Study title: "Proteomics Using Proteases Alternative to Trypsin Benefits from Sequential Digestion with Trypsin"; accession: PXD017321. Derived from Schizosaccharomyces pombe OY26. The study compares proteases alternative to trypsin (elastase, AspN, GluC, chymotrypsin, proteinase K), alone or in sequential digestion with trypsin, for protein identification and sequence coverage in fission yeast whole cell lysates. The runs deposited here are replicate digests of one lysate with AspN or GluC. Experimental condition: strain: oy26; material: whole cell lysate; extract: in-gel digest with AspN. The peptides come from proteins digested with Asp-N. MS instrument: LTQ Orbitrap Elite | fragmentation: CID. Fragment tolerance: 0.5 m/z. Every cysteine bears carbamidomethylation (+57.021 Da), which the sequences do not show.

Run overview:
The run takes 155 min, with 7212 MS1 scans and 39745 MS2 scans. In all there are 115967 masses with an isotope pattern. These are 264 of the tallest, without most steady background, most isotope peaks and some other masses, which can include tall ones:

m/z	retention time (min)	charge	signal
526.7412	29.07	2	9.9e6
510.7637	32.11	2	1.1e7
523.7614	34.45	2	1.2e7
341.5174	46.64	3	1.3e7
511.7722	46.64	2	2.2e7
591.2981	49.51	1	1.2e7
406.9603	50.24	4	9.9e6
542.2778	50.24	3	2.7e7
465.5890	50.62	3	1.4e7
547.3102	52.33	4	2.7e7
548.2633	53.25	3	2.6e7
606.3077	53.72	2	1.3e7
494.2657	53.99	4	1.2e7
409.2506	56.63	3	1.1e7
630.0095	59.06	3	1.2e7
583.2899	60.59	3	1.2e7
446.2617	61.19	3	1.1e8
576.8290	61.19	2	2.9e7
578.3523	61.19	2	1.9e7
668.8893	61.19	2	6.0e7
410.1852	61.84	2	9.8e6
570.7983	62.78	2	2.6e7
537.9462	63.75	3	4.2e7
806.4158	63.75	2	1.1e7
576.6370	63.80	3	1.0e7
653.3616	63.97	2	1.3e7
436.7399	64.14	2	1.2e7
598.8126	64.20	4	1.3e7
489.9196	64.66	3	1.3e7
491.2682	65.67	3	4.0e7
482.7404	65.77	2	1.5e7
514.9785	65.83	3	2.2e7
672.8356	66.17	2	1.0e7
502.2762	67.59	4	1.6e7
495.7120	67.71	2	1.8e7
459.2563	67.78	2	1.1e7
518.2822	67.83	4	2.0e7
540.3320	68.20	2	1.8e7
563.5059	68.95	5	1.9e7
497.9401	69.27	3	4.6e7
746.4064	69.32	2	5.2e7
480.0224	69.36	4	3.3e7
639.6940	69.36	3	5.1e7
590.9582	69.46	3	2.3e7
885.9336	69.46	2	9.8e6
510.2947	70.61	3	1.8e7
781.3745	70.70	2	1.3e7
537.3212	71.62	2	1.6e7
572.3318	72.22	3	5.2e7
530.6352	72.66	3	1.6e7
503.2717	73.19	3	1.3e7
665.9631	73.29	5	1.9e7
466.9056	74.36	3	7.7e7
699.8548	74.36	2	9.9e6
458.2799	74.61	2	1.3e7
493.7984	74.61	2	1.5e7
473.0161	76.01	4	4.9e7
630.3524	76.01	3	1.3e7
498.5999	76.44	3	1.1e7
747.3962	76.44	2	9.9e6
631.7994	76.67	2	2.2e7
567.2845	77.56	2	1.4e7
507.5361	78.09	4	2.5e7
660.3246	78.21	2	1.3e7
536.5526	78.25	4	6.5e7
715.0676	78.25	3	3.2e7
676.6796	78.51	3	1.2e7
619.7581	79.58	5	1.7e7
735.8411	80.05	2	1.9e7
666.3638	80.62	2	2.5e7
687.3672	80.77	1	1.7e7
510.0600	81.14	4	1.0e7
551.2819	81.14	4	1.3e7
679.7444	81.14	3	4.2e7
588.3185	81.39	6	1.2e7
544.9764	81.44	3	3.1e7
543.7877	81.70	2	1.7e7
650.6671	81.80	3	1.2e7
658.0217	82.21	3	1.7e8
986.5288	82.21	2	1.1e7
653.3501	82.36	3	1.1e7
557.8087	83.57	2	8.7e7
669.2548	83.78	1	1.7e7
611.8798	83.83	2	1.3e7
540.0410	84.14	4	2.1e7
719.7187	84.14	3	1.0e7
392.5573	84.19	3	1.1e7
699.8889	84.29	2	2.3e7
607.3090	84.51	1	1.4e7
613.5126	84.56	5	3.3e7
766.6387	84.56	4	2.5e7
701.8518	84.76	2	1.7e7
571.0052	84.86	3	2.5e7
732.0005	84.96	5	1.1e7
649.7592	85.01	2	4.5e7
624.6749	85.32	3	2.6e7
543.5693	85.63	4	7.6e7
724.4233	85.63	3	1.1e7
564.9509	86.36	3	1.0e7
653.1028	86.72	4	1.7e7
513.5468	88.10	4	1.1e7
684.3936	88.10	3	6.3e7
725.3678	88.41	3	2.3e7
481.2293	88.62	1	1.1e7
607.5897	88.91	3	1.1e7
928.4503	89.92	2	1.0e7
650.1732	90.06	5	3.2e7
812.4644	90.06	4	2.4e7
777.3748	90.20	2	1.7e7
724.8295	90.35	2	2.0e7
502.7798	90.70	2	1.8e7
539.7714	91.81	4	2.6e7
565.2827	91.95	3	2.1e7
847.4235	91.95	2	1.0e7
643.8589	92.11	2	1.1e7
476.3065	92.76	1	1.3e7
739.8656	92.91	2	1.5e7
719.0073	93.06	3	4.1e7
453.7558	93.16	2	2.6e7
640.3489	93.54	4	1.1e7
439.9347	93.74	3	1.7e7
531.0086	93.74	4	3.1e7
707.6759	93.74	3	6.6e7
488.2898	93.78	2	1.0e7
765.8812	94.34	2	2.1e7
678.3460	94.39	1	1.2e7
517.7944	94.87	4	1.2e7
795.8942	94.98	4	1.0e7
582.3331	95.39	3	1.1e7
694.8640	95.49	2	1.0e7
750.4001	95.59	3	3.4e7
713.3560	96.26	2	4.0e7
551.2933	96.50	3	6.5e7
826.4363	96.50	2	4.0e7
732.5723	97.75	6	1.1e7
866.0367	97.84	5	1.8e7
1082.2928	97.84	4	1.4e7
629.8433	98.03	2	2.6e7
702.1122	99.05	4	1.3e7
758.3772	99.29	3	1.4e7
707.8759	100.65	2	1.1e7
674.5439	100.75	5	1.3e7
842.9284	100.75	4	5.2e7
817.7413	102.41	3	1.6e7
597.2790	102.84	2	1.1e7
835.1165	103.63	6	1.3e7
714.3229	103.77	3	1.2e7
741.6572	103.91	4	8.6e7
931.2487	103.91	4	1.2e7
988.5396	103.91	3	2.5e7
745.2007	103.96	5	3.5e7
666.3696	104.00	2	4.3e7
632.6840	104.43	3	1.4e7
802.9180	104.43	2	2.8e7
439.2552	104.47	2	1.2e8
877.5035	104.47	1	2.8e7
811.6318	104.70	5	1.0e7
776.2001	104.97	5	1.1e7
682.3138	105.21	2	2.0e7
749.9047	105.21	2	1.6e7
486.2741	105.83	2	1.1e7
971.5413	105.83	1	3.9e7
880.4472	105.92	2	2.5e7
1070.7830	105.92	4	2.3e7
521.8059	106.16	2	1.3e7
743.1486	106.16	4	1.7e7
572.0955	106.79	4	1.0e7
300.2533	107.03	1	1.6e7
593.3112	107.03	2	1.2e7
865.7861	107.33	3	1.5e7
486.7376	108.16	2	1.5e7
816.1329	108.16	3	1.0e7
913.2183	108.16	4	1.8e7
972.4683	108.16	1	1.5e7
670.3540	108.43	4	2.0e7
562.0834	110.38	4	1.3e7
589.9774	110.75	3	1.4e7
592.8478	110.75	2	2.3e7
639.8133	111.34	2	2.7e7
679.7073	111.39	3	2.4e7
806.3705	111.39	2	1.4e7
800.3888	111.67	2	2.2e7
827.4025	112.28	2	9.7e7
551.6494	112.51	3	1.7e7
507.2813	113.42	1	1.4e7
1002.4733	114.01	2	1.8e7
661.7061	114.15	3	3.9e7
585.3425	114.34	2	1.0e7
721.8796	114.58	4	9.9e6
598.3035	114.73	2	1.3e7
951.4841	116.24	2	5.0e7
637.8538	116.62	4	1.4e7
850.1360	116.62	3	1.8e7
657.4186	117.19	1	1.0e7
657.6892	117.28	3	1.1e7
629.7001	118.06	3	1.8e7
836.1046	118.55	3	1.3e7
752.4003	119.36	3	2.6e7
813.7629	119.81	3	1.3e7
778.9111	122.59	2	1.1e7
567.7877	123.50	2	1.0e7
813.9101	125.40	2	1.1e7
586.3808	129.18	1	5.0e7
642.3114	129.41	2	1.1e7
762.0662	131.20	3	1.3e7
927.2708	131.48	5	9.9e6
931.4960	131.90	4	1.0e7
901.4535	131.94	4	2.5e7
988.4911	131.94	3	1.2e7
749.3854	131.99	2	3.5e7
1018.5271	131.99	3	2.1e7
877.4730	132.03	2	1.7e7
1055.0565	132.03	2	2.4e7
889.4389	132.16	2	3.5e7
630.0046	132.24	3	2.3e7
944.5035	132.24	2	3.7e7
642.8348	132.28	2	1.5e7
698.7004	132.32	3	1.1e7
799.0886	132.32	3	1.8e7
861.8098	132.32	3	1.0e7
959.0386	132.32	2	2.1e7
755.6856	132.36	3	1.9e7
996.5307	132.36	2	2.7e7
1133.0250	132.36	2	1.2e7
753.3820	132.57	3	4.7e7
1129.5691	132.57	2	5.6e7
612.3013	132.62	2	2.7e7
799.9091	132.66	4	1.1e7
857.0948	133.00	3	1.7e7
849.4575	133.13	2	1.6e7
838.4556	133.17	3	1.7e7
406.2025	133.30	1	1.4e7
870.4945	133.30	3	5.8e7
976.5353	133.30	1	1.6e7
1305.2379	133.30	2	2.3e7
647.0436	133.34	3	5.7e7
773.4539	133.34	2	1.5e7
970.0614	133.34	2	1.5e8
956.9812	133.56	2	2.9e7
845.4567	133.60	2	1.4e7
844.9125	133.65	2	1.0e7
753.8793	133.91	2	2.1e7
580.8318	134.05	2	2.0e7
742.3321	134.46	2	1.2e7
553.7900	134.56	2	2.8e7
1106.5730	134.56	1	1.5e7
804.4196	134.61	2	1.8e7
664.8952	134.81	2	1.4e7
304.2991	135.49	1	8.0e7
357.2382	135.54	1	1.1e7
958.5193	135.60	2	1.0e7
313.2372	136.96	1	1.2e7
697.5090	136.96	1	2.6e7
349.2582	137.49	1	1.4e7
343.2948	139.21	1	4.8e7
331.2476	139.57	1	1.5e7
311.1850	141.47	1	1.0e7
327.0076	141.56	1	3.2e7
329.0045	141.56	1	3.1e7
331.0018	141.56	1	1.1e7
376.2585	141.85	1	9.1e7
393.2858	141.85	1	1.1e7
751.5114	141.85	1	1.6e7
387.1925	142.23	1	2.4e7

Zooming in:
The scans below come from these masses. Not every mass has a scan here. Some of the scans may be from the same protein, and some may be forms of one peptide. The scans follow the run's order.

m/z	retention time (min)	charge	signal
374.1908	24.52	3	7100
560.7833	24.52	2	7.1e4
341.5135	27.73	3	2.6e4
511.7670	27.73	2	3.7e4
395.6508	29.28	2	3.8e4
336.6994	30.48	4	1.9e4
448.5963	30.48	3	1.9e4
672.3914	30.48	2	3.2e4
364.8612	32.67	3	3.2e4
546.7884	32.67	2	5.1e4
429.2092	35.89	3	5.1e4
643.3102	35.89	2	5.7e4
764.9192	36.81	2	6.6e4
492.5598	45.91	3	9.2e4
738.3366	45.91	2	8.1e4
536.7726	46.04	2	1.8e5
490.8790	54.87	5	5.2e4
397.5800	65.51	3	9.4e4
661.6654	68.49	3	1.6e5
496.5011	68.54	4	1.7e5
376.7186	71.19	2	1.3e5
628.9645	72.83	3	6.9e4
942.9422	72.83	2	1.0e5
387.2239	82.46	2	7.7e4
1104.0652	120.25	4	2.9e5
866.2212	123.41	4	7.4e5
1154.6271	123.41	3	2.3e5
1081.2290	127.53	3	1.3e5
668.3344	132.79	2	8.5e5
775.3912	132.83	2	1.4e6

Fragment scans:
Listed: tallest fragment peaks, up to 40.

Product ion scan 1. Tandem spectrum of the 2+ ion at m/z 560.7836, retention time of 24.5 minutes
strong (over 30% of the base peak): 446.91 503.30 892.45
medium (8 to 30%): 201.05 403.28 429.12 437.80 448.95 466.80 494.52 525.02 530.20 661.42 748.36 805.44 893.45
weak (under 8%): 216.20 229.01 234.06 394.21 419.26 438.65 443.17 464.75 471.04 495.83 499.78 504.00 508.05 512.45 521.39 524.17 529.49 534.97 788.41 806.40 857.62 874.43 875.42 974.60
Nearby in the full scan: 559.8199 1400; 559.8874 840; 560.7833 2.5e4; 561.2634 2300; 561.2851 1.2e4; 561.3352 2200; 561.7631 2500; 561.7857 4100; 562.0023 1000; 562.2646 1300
Best candidate: DLSGSNQGKSK (prob. 99%)
Annotation: a2 201.05; y2-H2O 216.20; b2 229.01; y2 234.06; y8-H2O^2 394.21; y8^2 403.28; y4 419.26; y9-H2O^2 437.80; b5-NH3 443.17; y9^2 446.91; y10-H2O^2 494.52; y10^2 503.30; y5-NH3 530.20; y6 661.42; y7 748.36; y8-NH3 788.41; y8 805.44; y8 13C 806.40; y9-H2O 874.43; y9-NH3 875.42; y9 892.45; y9 13C 893.45; b10 974.60

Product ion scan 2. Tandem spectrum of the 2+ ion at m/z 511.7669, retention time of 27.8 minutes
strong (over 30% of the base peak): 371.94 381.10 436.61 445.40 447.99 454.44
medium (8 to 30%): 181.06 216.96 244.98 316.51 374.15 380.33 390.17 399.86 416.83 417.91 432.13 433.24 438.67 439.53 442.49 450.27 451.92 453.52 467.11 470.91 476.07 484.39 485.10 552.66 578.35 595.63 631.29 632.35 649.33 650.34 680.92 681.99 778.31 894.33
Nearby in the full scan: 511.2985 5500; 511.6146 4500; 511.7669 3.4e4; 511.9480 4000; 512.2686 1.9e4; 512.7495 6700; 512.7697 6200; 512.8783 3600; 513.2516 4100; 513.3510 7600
Best candidate: DEEAKRFK (prob. 99%)
Annotation: a2 216.96; b2 244.98; b3 374.15; y7-H2O^2 or b4 445.40; y3 450.27; y7^2 454.44; y4 578.35; y5 649.33; y5 13C 650.34; y6 778.31

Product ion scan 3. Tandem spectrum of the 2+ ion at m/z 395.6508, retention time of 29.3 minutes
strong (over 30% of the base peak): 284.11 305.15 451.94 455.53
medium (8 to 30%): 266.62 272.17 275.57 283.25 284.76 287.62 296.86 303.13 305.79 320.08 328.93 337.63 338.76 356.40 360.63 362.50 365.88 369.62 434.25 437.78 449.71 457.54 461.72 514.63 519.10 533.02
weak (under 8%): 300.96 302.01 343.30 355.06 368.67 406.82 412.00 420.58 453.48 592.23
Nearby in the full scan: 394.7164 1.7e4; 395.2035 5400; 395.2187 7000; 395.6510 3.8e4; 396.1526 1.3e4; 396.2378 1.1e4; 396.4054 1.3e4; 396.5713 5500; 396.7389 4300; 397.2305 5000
Best candidate: unknown

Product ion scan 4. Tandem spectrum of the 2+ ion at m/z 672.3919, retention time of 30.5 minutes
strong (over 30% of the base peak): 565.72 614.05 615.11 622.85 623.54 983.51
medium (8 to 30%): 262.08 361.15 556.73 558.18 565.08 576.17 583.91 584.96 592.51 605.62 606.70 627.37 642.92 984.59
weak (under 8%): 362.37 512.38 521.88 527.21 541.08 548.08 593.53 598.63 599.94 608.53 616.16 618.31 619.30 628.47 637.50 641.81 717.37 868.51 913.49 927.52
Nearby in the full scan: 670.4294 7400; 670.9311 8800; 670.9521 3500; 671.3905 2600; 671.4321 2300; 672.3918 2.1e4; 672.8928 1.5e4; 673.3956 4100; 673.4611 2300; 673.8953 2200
Best candidate: DAVKGRKVESRV (prob. 90%)
Annotation: y3 361.15; b11^2 614.05; y11^2 615.11; b6 627.37; b6 13C 628.47; y6 717.37; y8-NH3 913.49; b9 983.51; b9 13C 984.59

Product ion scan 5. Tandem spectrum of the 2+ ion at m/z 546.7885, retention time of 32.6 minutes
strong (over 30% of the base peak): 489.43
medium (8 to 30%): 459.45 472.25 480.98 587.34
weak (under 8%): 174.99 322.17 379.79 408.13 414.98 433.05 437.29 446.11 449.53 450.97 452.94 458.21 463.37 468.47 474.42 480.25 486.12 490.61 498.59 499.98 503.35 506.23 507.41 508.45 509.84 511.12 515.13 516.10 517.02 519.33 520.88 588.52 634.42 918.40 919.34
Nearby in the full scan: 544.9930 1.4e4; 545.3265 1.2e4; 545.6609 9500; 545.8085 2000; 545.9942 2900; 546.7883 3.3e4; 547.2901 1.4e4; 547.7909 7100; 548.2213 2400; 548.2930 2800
Best candidate: DSFRKHFR (prob. 99%)
Annotation: y3 or b7^2 459.45; y7^2 489.43; b4 506.23; b4 13C 507.41; y4 587.34; y4 13C 588.52; b5 634.42; b7 918.40; b7 13C 919.34

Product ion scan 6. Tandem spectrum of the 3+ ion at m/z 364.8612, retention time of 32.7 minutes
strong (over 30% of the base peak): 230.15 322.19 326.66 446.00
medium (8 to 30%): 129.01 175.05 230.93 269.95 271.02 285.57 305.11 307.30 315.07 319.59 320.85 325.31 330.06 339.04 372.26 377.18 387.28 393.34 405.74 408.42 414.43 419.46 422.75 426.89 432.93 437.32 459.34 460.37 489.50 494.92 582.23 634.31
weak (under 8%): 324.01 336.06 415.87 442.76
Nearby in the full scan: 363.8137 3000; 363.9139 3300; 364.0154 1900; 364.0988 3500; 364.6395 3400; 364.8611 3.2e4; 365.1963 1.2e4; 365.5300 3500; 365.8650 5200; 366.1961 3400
Best candidate: DSFRKHFR (prob. 99%)
Annotation: y1 or a2 175.05; y3^2 230.15; y2 322.19; y7^3 326.66; y5^2 372.26; y6^2 446.00; y3 459.34; y3 13C 460.37; y7^2 489.50; b5 634.31

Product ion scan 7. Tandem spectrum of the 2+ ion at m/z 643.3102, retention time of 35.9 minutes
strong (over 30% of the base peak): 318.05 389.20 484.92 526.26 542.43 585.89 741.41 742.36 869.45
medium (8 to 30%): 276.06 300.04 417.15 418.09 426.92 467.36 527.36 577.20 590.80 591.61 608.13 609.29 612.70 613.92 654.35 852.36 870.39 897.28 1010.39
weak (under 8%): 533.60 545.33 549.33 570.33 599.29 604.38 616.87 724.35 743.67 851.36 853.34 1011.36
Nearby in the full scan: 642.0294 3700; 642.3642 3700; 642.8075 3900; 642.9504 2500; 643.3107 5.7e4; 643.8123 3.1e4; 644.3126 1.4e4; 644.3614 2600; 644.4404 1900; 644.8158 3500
Best candidate: DSDVQSQHITR (prob. 99%)
Annotation: y2 276.06; b3-H2O 300.04; b3 318.05; y3 389.20; b4 417.15; y8^2 484.92; y4 526.26; y4 13C 527.36; y9^2 542.43; b5 545.33; y10^2 585.89; y5 654.35; y6-NH3 724.35; y6 741.41; y6 13C 742.36; y7-H2O 851.36; y7-NH3 852.36; y7-NH3 13C 853.34; y7 869.45; y7 13C 870.39; b8 897.28; b9 1010.39; b9 13C 1011.36

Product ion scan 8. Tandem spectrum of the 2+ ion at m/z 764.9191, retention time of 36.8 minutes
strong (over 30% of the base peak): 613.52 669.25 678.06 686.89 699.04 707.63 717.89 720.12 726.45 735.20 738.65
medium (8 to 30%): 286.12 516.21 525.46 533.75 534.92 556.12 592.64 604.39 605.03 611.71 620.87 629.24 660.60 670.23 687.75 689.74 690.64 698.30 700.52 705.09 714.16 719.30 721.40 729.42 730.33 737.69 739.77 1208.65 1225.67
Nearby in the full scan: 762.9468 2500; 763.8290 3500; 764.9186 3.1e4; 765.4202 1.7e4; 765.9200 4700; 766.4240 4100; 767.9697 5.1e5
Best candidate: DQAISRRLERER (prob. 55%)
Annotation: y2-H2O 286.12; b10^2 613.52; b11^2 678.06; y11^2 707.63; b10-NH3 1208.65; b10 1225.67

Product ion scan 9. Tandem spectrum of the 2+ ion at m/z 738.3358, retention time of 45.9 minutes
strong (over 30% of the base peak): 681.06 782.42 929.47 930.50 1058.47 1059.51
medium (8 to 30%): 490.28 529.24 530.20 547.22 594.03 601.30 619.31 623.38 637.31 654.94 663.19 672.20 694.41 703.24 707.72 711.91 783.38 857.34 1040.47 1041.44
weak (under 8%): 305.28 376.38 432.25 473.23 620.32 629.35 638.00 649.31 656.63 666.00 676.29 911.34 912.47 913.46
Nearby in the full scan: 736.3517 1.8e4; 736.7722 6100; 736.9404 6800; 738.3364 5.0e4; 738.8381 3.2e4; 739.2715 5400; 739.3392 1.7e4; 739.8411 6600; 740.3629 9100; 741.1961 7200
Best candidate: DSSKEFYENAGTK (prob. 99%)
Annotation: y3 305.28; y4 376.38; y5-NH3 473.23; y5 490.28; b5-H2O 529.24; b5 547.22; y10^2 594.03; y6-H2O 601.30; y6 619.31; y6 13C 620.32; y11^2 637.31; b6-H2O 676.29; y12^2 681.06; b6 694.41; y7 782.42; y7 13C 783.38; b7 857.34; y8-H2O 911.34; y8-NH3 912.47; y8 929.47; y8 13C 930.50; y9-H2O 1040.47; y9 1058.47; y9 13C 1059.51

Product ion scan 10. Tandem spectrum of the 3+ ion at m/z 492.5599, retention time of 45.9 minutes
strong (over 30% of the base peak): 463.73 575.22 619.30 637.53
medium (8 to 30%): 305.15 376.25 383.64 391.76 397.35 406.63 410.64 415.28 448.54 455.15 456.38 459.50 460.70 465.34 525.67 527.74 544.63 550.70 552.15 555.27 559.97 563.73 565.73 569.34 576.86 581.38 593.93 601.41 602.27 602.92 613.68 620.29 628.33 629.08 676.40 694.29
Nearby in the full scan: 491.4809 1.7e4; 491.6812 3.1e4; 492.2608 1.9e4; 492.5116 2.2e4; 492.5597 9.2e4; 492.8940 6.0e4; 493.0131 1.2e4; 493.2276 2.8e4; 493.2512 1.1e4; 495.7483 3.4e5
Same neutral mass as scan 9, at another charge and at about the same time. The peaks in common include that scan's b6, y3, y4, y6, y10^2 and y11^2.
Best candidate: DSSKEFYENAGTK (prob. 99%)
Annotation: y3 305.15; y4 376.25; y7^2 391.76; y8^2 465.34; b9^2 550.70; y10^2 593.93; y6 619.30; y6 13C 620.29; y11^2 637.53; b6 694.29

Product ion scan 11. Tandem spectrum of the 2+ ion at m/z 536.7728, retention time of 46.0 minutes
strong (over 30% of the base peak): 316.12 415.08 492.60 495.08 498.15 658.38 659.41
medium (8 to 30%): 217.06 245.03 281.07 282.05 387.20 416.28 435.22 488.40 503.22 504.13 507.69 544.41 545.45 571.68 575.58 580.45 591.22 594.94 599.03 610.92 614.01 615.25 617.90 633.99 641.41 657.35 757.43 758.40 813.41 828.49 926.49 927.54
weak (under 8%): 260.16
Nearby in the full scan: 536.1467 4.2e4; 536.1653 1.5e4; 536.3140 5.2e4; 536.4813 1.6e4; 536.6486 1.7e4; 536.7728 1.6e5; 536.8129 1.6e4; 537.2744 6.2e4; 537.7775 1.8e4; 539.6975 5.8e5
Best candidate: DEAVNQRLQ (prob. 99%)
Annotation: a2 217.06; b2 245.03; y2 260.16; b3 316.12; a4 387.20; b4 or y7^2 415.08; y3 416.28; y4 544.41; b6 657.35; y5 658.38; y5 13C 659.41; y6 757.43; y6 13C 758.40; b7 813.41; y7 828.49; b8 926.49; b8 13C 927.54

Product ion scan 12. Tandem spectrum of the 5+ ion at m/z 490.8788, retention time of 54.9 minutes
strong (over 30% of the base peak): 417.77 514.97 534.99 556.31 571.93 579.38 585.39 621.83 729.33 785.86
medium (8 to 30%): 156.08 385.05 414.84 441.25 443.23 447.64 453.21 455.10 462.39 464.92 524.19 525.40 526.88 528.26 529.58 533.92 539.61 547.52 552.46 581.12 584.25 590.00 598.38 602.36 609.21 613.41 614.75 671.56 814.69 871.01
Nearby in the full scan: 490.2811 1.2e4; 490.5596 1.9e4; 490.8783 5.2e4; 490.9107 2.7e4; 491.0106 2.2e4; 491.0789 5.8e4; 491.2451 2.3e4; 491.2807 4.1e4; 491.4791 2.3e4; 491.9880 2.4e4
Best candidate: DNLRKAGLKVCSGGILGLGEKKH (prob. 90%)
Annotation: y1 156.08; y8^2 441.25; b15^3 or y4-NH3 524.19; y17^3 585.39; y5 or y12^2 598.38; b14^2 729.33; b15^2 785.86

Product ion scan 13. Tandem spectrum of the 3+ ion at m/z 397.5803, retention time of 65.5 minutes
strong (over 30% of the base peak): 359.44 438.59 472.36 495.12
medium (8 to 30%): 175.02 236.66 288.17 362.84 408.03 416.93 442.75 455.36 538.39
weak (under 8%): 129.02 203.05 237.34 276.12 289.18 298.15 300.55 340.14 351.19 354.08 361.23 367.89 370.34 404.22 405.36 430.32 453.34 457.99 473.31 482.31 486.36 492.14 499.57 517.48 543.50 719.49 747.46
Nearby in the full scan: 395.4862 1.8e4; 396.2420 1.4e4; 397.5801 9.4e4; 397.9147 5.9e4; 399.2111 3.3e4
Best candidate: DSIKFKLALR (prob. 99%)
Annotation: y1 or a2 175.02; b2 203.05; y4^2 236.66; y2 or a3 288.17; b3-H2O 298.15; y3 or y9^3 359.44; b7-H2O^2 408.03; b7^2 416.93; y7^2 438.59; y4-NH3 455.36; y4 472.36; y4 13C 473.31; y8^2 495.12; y9^2 538.39; b6 719.49; y6 747.46

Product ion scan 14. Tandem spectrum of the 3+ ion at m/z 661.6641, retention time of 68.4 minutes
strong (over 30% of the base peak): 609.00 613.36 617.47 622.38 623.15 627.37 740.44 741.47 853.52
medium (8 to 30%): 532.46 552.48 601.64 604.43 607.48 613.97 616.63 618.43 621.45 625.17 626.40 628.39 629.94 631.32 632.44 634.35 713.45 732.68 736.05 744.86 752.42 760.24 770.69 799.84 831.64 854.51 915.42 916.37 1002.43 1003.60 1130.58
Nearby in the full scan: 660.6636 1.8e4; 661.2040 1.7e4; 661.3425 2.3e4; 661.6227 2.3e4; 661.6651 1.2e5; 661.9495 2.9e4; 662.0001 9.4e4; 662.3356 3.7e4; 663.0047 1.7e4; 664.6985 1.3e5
Best candidate: DTSREYYSKIISTRTY (prob. 90%)
Annotation: y10-H2O^2 607.48; b10-H2O^2 613.36; y10^2 616.63; b10^2 622.38; y5 627.37; y5 13C 628.39; b12-H2O^2 713.45; y6 740.44; y6 13C 741.47; b6 752.42; y13-H2O^2 831.64; y7 853.52; y7 13C 854.51; b7 915.42; b7 13C 916.37; b8 1002.43; b8 13C 1003.60; b9 1130.58

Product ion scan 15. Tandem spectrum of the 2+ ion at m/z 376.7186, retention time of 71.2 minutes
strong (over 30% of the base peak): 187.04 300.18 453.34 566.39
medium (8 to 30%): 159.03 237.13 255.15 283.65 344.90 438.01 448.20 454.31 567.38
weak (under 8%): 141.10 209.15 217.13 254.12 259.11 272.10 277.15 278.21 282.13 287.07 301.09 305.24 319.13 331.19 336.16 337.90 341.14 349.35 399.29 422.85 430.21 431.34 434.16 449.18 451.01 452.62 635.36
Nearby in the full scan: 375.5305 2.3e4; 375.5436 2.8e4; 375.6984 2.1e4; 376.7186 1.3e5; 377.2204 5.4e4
Best candidate: DALVHVV (prob. 98%)
Annotation: a2 159.03; b2 187.04; y2 217.13; a3 272.10; b3-H2O 282.13; y5^2 283.65; b3 300.18; y3-H2O 336.16; b4 399.29; y4 453.34; y4 13C 454.31; y5 566.39; y5 13C 567.38; b6 635.36

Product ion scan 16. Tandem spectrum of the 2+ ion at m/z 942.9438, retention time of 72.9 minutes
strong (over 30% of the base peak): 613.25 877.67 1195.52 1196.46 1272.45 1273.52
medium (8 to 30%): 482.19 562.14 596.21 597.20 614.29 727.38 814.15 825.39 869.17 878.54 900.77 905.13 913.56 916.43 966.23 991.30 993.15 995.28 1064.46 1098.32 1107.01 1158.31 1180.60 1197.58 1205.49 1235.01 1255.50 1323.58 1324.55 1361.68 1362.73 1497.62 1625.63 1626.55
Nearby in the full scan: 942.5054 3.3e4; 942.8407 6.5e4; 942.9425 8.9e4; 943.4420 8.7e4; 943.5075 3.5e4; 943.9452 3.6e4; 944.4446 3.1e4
Best candidate: DIDMSKPENQNPQQQL (prob. 99%)
Annotation: b5 562.14; y5-NH3 596.21; y5 613.25; y5 13C 614.29; y6 727.38; b15^2 877.67; b8 916.43; y9 1098.32; b10 1158.31; y10 1195.52; y10 13C 1196.46; b11-NH3 1255.50; b11 1272.45; b11 13C 1273.52; y11 1323.58; y11 13C 1324.55; b13 1497.62; b14 1625.63; b14 13C 1626.55

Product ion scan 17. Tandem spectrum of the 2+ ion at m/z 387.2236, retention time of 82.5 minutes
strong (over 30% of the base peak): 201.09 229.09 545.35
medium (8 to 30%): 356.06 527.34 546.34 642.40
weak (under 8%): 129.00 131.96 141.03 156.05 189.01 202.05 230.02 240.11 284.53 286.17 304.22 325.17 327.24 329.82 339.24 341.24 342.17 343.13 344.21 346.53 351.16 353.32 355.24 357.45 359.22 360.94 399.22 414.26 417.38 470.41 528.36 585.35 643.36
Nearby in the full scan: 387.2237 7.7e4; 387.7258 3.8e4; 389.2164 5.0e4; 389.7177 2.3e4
Best candidate: DIKIDGI (prob. 80%) / DLKIGDI (prob. 15%)
Different peptides fit this precursor.
Annotation for the leading candidate: y2 189.01; a2 201.09; b2 229.09; y3-H2O 286.17; y3 304.22; b3-H2O 339.24; y4-H2O 399.22; y4 417.38; b4 470.41; y5-H2O 527.34; y5 545.35; y5 13C 546.34; b5 585.35; b6 642.40; b6 13C 643.36

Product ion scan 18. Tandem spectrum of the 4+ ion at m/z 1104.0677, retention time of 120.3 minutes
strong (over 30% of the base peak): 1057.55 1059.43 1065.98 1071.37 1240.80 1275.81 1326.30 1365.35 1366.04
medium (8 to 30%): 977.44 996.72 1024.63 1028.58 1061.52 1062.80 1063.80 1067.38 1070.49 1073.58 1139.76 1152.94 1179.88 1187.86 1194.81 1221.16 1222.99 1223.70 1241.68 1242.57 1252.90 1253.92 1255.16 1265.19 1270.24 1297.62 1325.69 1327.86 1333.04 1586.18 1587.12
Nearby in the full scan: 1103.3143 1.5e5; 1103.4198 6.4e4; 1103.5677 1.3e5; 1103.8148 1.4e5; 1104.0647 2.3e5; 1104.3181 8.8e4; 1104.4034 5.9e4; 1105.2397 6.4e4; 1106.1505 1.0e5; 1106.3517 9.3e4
Best candidate: not identified

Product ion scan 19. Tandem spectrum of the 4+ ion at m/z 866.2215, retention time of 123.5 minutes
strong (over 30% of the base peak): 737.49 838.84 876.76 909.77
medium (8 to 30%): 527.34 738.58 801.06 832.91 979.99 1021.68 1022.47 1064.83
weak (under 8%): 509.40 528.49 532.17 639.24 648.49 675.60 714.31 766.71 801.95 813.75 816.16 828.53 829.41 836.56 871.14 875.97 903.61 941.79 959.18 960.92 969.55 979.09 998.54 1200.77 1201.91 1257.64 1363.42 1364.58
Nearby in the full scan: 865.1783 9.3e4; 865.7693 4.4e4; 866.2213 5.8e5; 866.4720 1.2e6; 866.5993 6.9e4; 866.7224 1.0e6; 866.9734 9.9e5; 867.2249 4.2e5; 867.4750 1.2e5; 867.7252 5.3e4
Best candidate: DRVGLIHSLATMPTHPESVPFNLLVPIPGTPVG (prob. 90%)
Annotation: y6-H2O 509.40; y6 527.34; y6 13C 528.49; y8 737.49; y8 13C 738.58; b22^3 801.06; b23-H2O^3 or b23-NH3^3 832.91; y9 836.56; b23^3 838.84; b19^2 1021.68; b25^2 1363.42

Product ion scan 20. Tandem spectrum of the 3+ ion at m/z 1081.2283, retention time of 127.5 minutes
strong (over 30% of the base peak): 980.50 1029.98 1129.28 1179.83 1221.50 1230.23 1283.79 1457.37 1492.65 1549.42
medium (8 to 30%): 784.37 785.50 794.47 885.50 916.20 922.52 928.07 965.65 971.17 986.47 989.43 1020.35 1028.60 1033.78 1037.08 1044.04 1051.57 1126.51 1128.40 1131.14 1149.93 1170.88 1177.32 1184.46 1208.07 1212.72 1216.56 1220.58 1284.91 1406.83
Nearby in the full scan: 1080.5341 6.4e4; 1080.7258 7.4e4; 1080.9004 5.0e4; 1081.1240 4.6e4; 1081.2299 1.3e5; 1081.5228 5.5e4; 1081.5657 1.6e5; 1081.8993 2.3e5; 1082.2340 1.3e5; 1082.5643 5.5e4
Best candidate: DEHLSLVQFFKNSGIDGAVVVTTPQEVALQ (prob. 90%)
Annotation: y7 784.37; b7 794.47; y8 885.50; b16^2 916.20; b8 922.52; b18-H2O^2 or b27^3 971.17; y9 986.47; b19^2 1029.98; b9-H2O 1051.57; b21^2 1128.40; y11 1184.46; b10 1216.56; b23-H2O^2 1220.58; y12 1283.79; y12 13C 1284.91; b26^2 1406.83

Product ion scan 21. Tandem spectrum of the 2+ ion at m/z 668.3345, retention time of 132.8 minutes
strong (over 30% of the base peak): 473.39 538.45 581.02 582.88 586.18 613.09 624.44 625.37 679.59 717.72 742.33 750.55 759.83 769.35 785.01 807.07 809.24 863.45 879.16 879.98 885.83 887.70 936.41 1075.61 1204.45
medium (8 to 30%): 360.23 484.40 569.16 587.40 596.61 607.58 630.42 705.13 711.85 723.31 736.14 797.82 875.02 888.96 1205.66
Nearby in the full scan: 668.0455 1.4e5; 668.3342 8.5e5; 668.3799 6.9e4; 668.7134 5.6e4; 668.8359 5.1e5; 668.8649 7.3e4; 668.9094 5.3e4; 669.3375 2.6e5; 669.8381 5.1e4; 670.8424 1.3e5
Best candidate: [+42.0106]-MEGILAFDREL (prob. 99%)
Annotation: b3 360.23; b4 473.39; b9^2 538.45; b5 586.18; y5 679.59; y6 750.55; y7 863.45; b9 1075.61; b10 1204.45

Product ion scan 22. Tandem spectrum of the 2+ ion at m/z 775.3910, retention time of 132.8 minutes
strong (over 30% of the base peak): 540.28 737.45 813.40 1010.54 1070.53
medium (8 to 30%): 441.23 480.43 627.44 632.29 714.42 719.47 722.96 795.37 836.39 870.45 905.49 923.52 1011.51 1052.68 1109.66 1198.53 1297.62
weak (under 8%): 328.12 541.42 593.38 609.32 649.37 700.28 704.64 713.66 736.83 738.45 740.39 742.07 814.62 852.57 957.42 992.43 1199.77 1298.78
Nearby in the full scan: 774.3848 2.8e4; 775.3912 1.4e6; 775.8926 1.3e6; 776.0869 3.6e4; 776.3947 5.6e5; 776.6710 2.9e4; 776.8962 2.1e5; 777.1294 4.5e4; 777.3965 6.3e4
Best candidate: DDPLVSSVGSLQVFS (prob. 99%)
Annotation: b3 328.12; b4 441.23; y4 480.43; b5 540.28; b5 13C 541.42; y5 593.38; b6-H2O 609.32; b6 627.44; b7 714.42; y7-H2O 719.47; y7 737.45; y7 13C 738.45; b8-H2O 795.37; b8 813.40; y8 836.39; b9-H2O 852.57; b9 870.45; y9-H2O 905.49; y9 923.52; b10 957.42; y10-H2O 992.43; y10 1010.54; y10 13C 1011.51; b11-H2O 1052.68; b11 1070.53; y11 1109.66; b12 1198.53; b13 1297.62; b13 13C 1298.78

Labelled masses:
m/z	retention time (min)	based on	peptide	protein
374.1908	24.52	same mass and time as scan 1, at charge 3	DLSGSNQGKSK	SPBC29A3.09c
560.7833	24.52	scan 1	DLSGSNQGKSK	SPBC29A3.09c
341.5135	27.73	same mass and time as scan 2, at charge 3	DEEAKRFK	ero11
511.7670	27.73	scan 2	DEEAKRFK	ero11
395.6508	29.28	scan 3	unknown	-
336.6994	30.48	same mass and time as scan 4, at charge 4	DAVKGRKVESRV	SPBC29A3.09c
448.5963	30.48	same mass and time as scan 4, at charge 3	DAVKGRKVESRV	SPBC29A3.09c
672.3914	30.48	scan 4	DAVKGRKVESRV	SPBC29A3.09c
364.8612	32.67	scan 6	DSFRKHFR	ero11
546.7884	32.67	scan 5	DSFRKHFR	ero11
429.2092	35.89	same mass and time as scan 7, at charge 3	DSDVQSQHITR	mgl1
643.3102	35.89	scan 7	DSDVQSQHITR	mgl1
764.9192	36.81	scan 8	DQAISRRLERER (uncertain)	SPBC29A3.09c, if the peptide is right
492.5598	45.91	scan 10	DSSKEFYENAGTK	mgl1
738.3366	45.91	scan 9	DSSKEFYENAGTK	mgl1
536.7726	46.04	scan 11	DEAVNQRLQ	mgl1
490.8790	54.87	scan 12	DNLRKAGLKVCSGGILGLGEKKH	bio2
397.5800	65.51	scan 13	DSIKFKLALR	xpo1
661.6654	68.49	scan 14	DTSREYYSKIISTRTY	bio2
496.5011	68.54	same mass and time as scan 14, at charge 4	DTSREYYSKIISTRTY	bio2
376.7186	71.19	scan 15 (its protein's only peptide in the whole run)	DALVHVV	SPBC428.15 (rests on one peptide)
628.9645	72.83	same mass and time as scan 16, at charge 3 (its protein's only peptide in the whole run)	DIDMSKPENQNPQQQL	SPBP35G2.12 (rests on one peptide)
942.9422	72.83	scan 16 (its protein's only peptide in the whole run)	DIDMSKPENQNPQQQL	SPBP35G2.12 (rests on one peptide)
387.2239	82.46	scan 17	DIKIDGI (uncertain)	SPBC29A3.09c, if the peptide is right
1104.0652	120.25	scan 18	unknown	-
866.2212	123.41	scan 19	DRVGLIHSLATMPTHPESVPFNLLVPIPGTPVG	bio2
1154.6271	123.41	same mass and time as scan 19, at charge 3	DRVGLIHSLATMPTHPESVPFNLLVPIPGTPVG	bio2
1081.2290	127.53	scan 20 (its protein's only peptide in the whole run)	DEHLSLVQFFKNSGIDGAVVVTTPQEVALQ	nbp35 (rests on one peptide)
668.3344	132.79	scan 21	[+42.0106]-MEGILAFDREL	xpo1
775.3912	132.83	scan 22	DDPLVSSVGSLQVFS	mgl1

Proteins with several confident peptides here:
- Scans 1 and 4: 2 peptides of Uncharacterized ABC transporter ATP-binding protein C29A3.09c (SPBC29A3.09c, O59672). These scans cover residues 111-122 and 171-181 of its 736 residues. Scans 8 and 17 may belong here too.
- Scans 2, 5 and 6: 2 peptides of ERO1-like protein 1 (ero11, O74401). These scans cover residues 332-347 of its 467 residues.
- Scans 7, 9, 10, 11 and 22: 4 peptides of Putative monoglyceride lipase (mgl1, O94305). These scans cover residues 157-191 and 225-237 of its 378 residues.
- Scans 12, 14 and 19: 3 peptides of Biotin synthase (bio2, O59778). These scans cover residues 173-188 and 196-251 of its 363 residues.
- Scans 13 and 21: 2 peptides of Exportin-1 (xpo1, P14068). These scans cover residues 1-11 and 1013-1022 of its 1078 residues.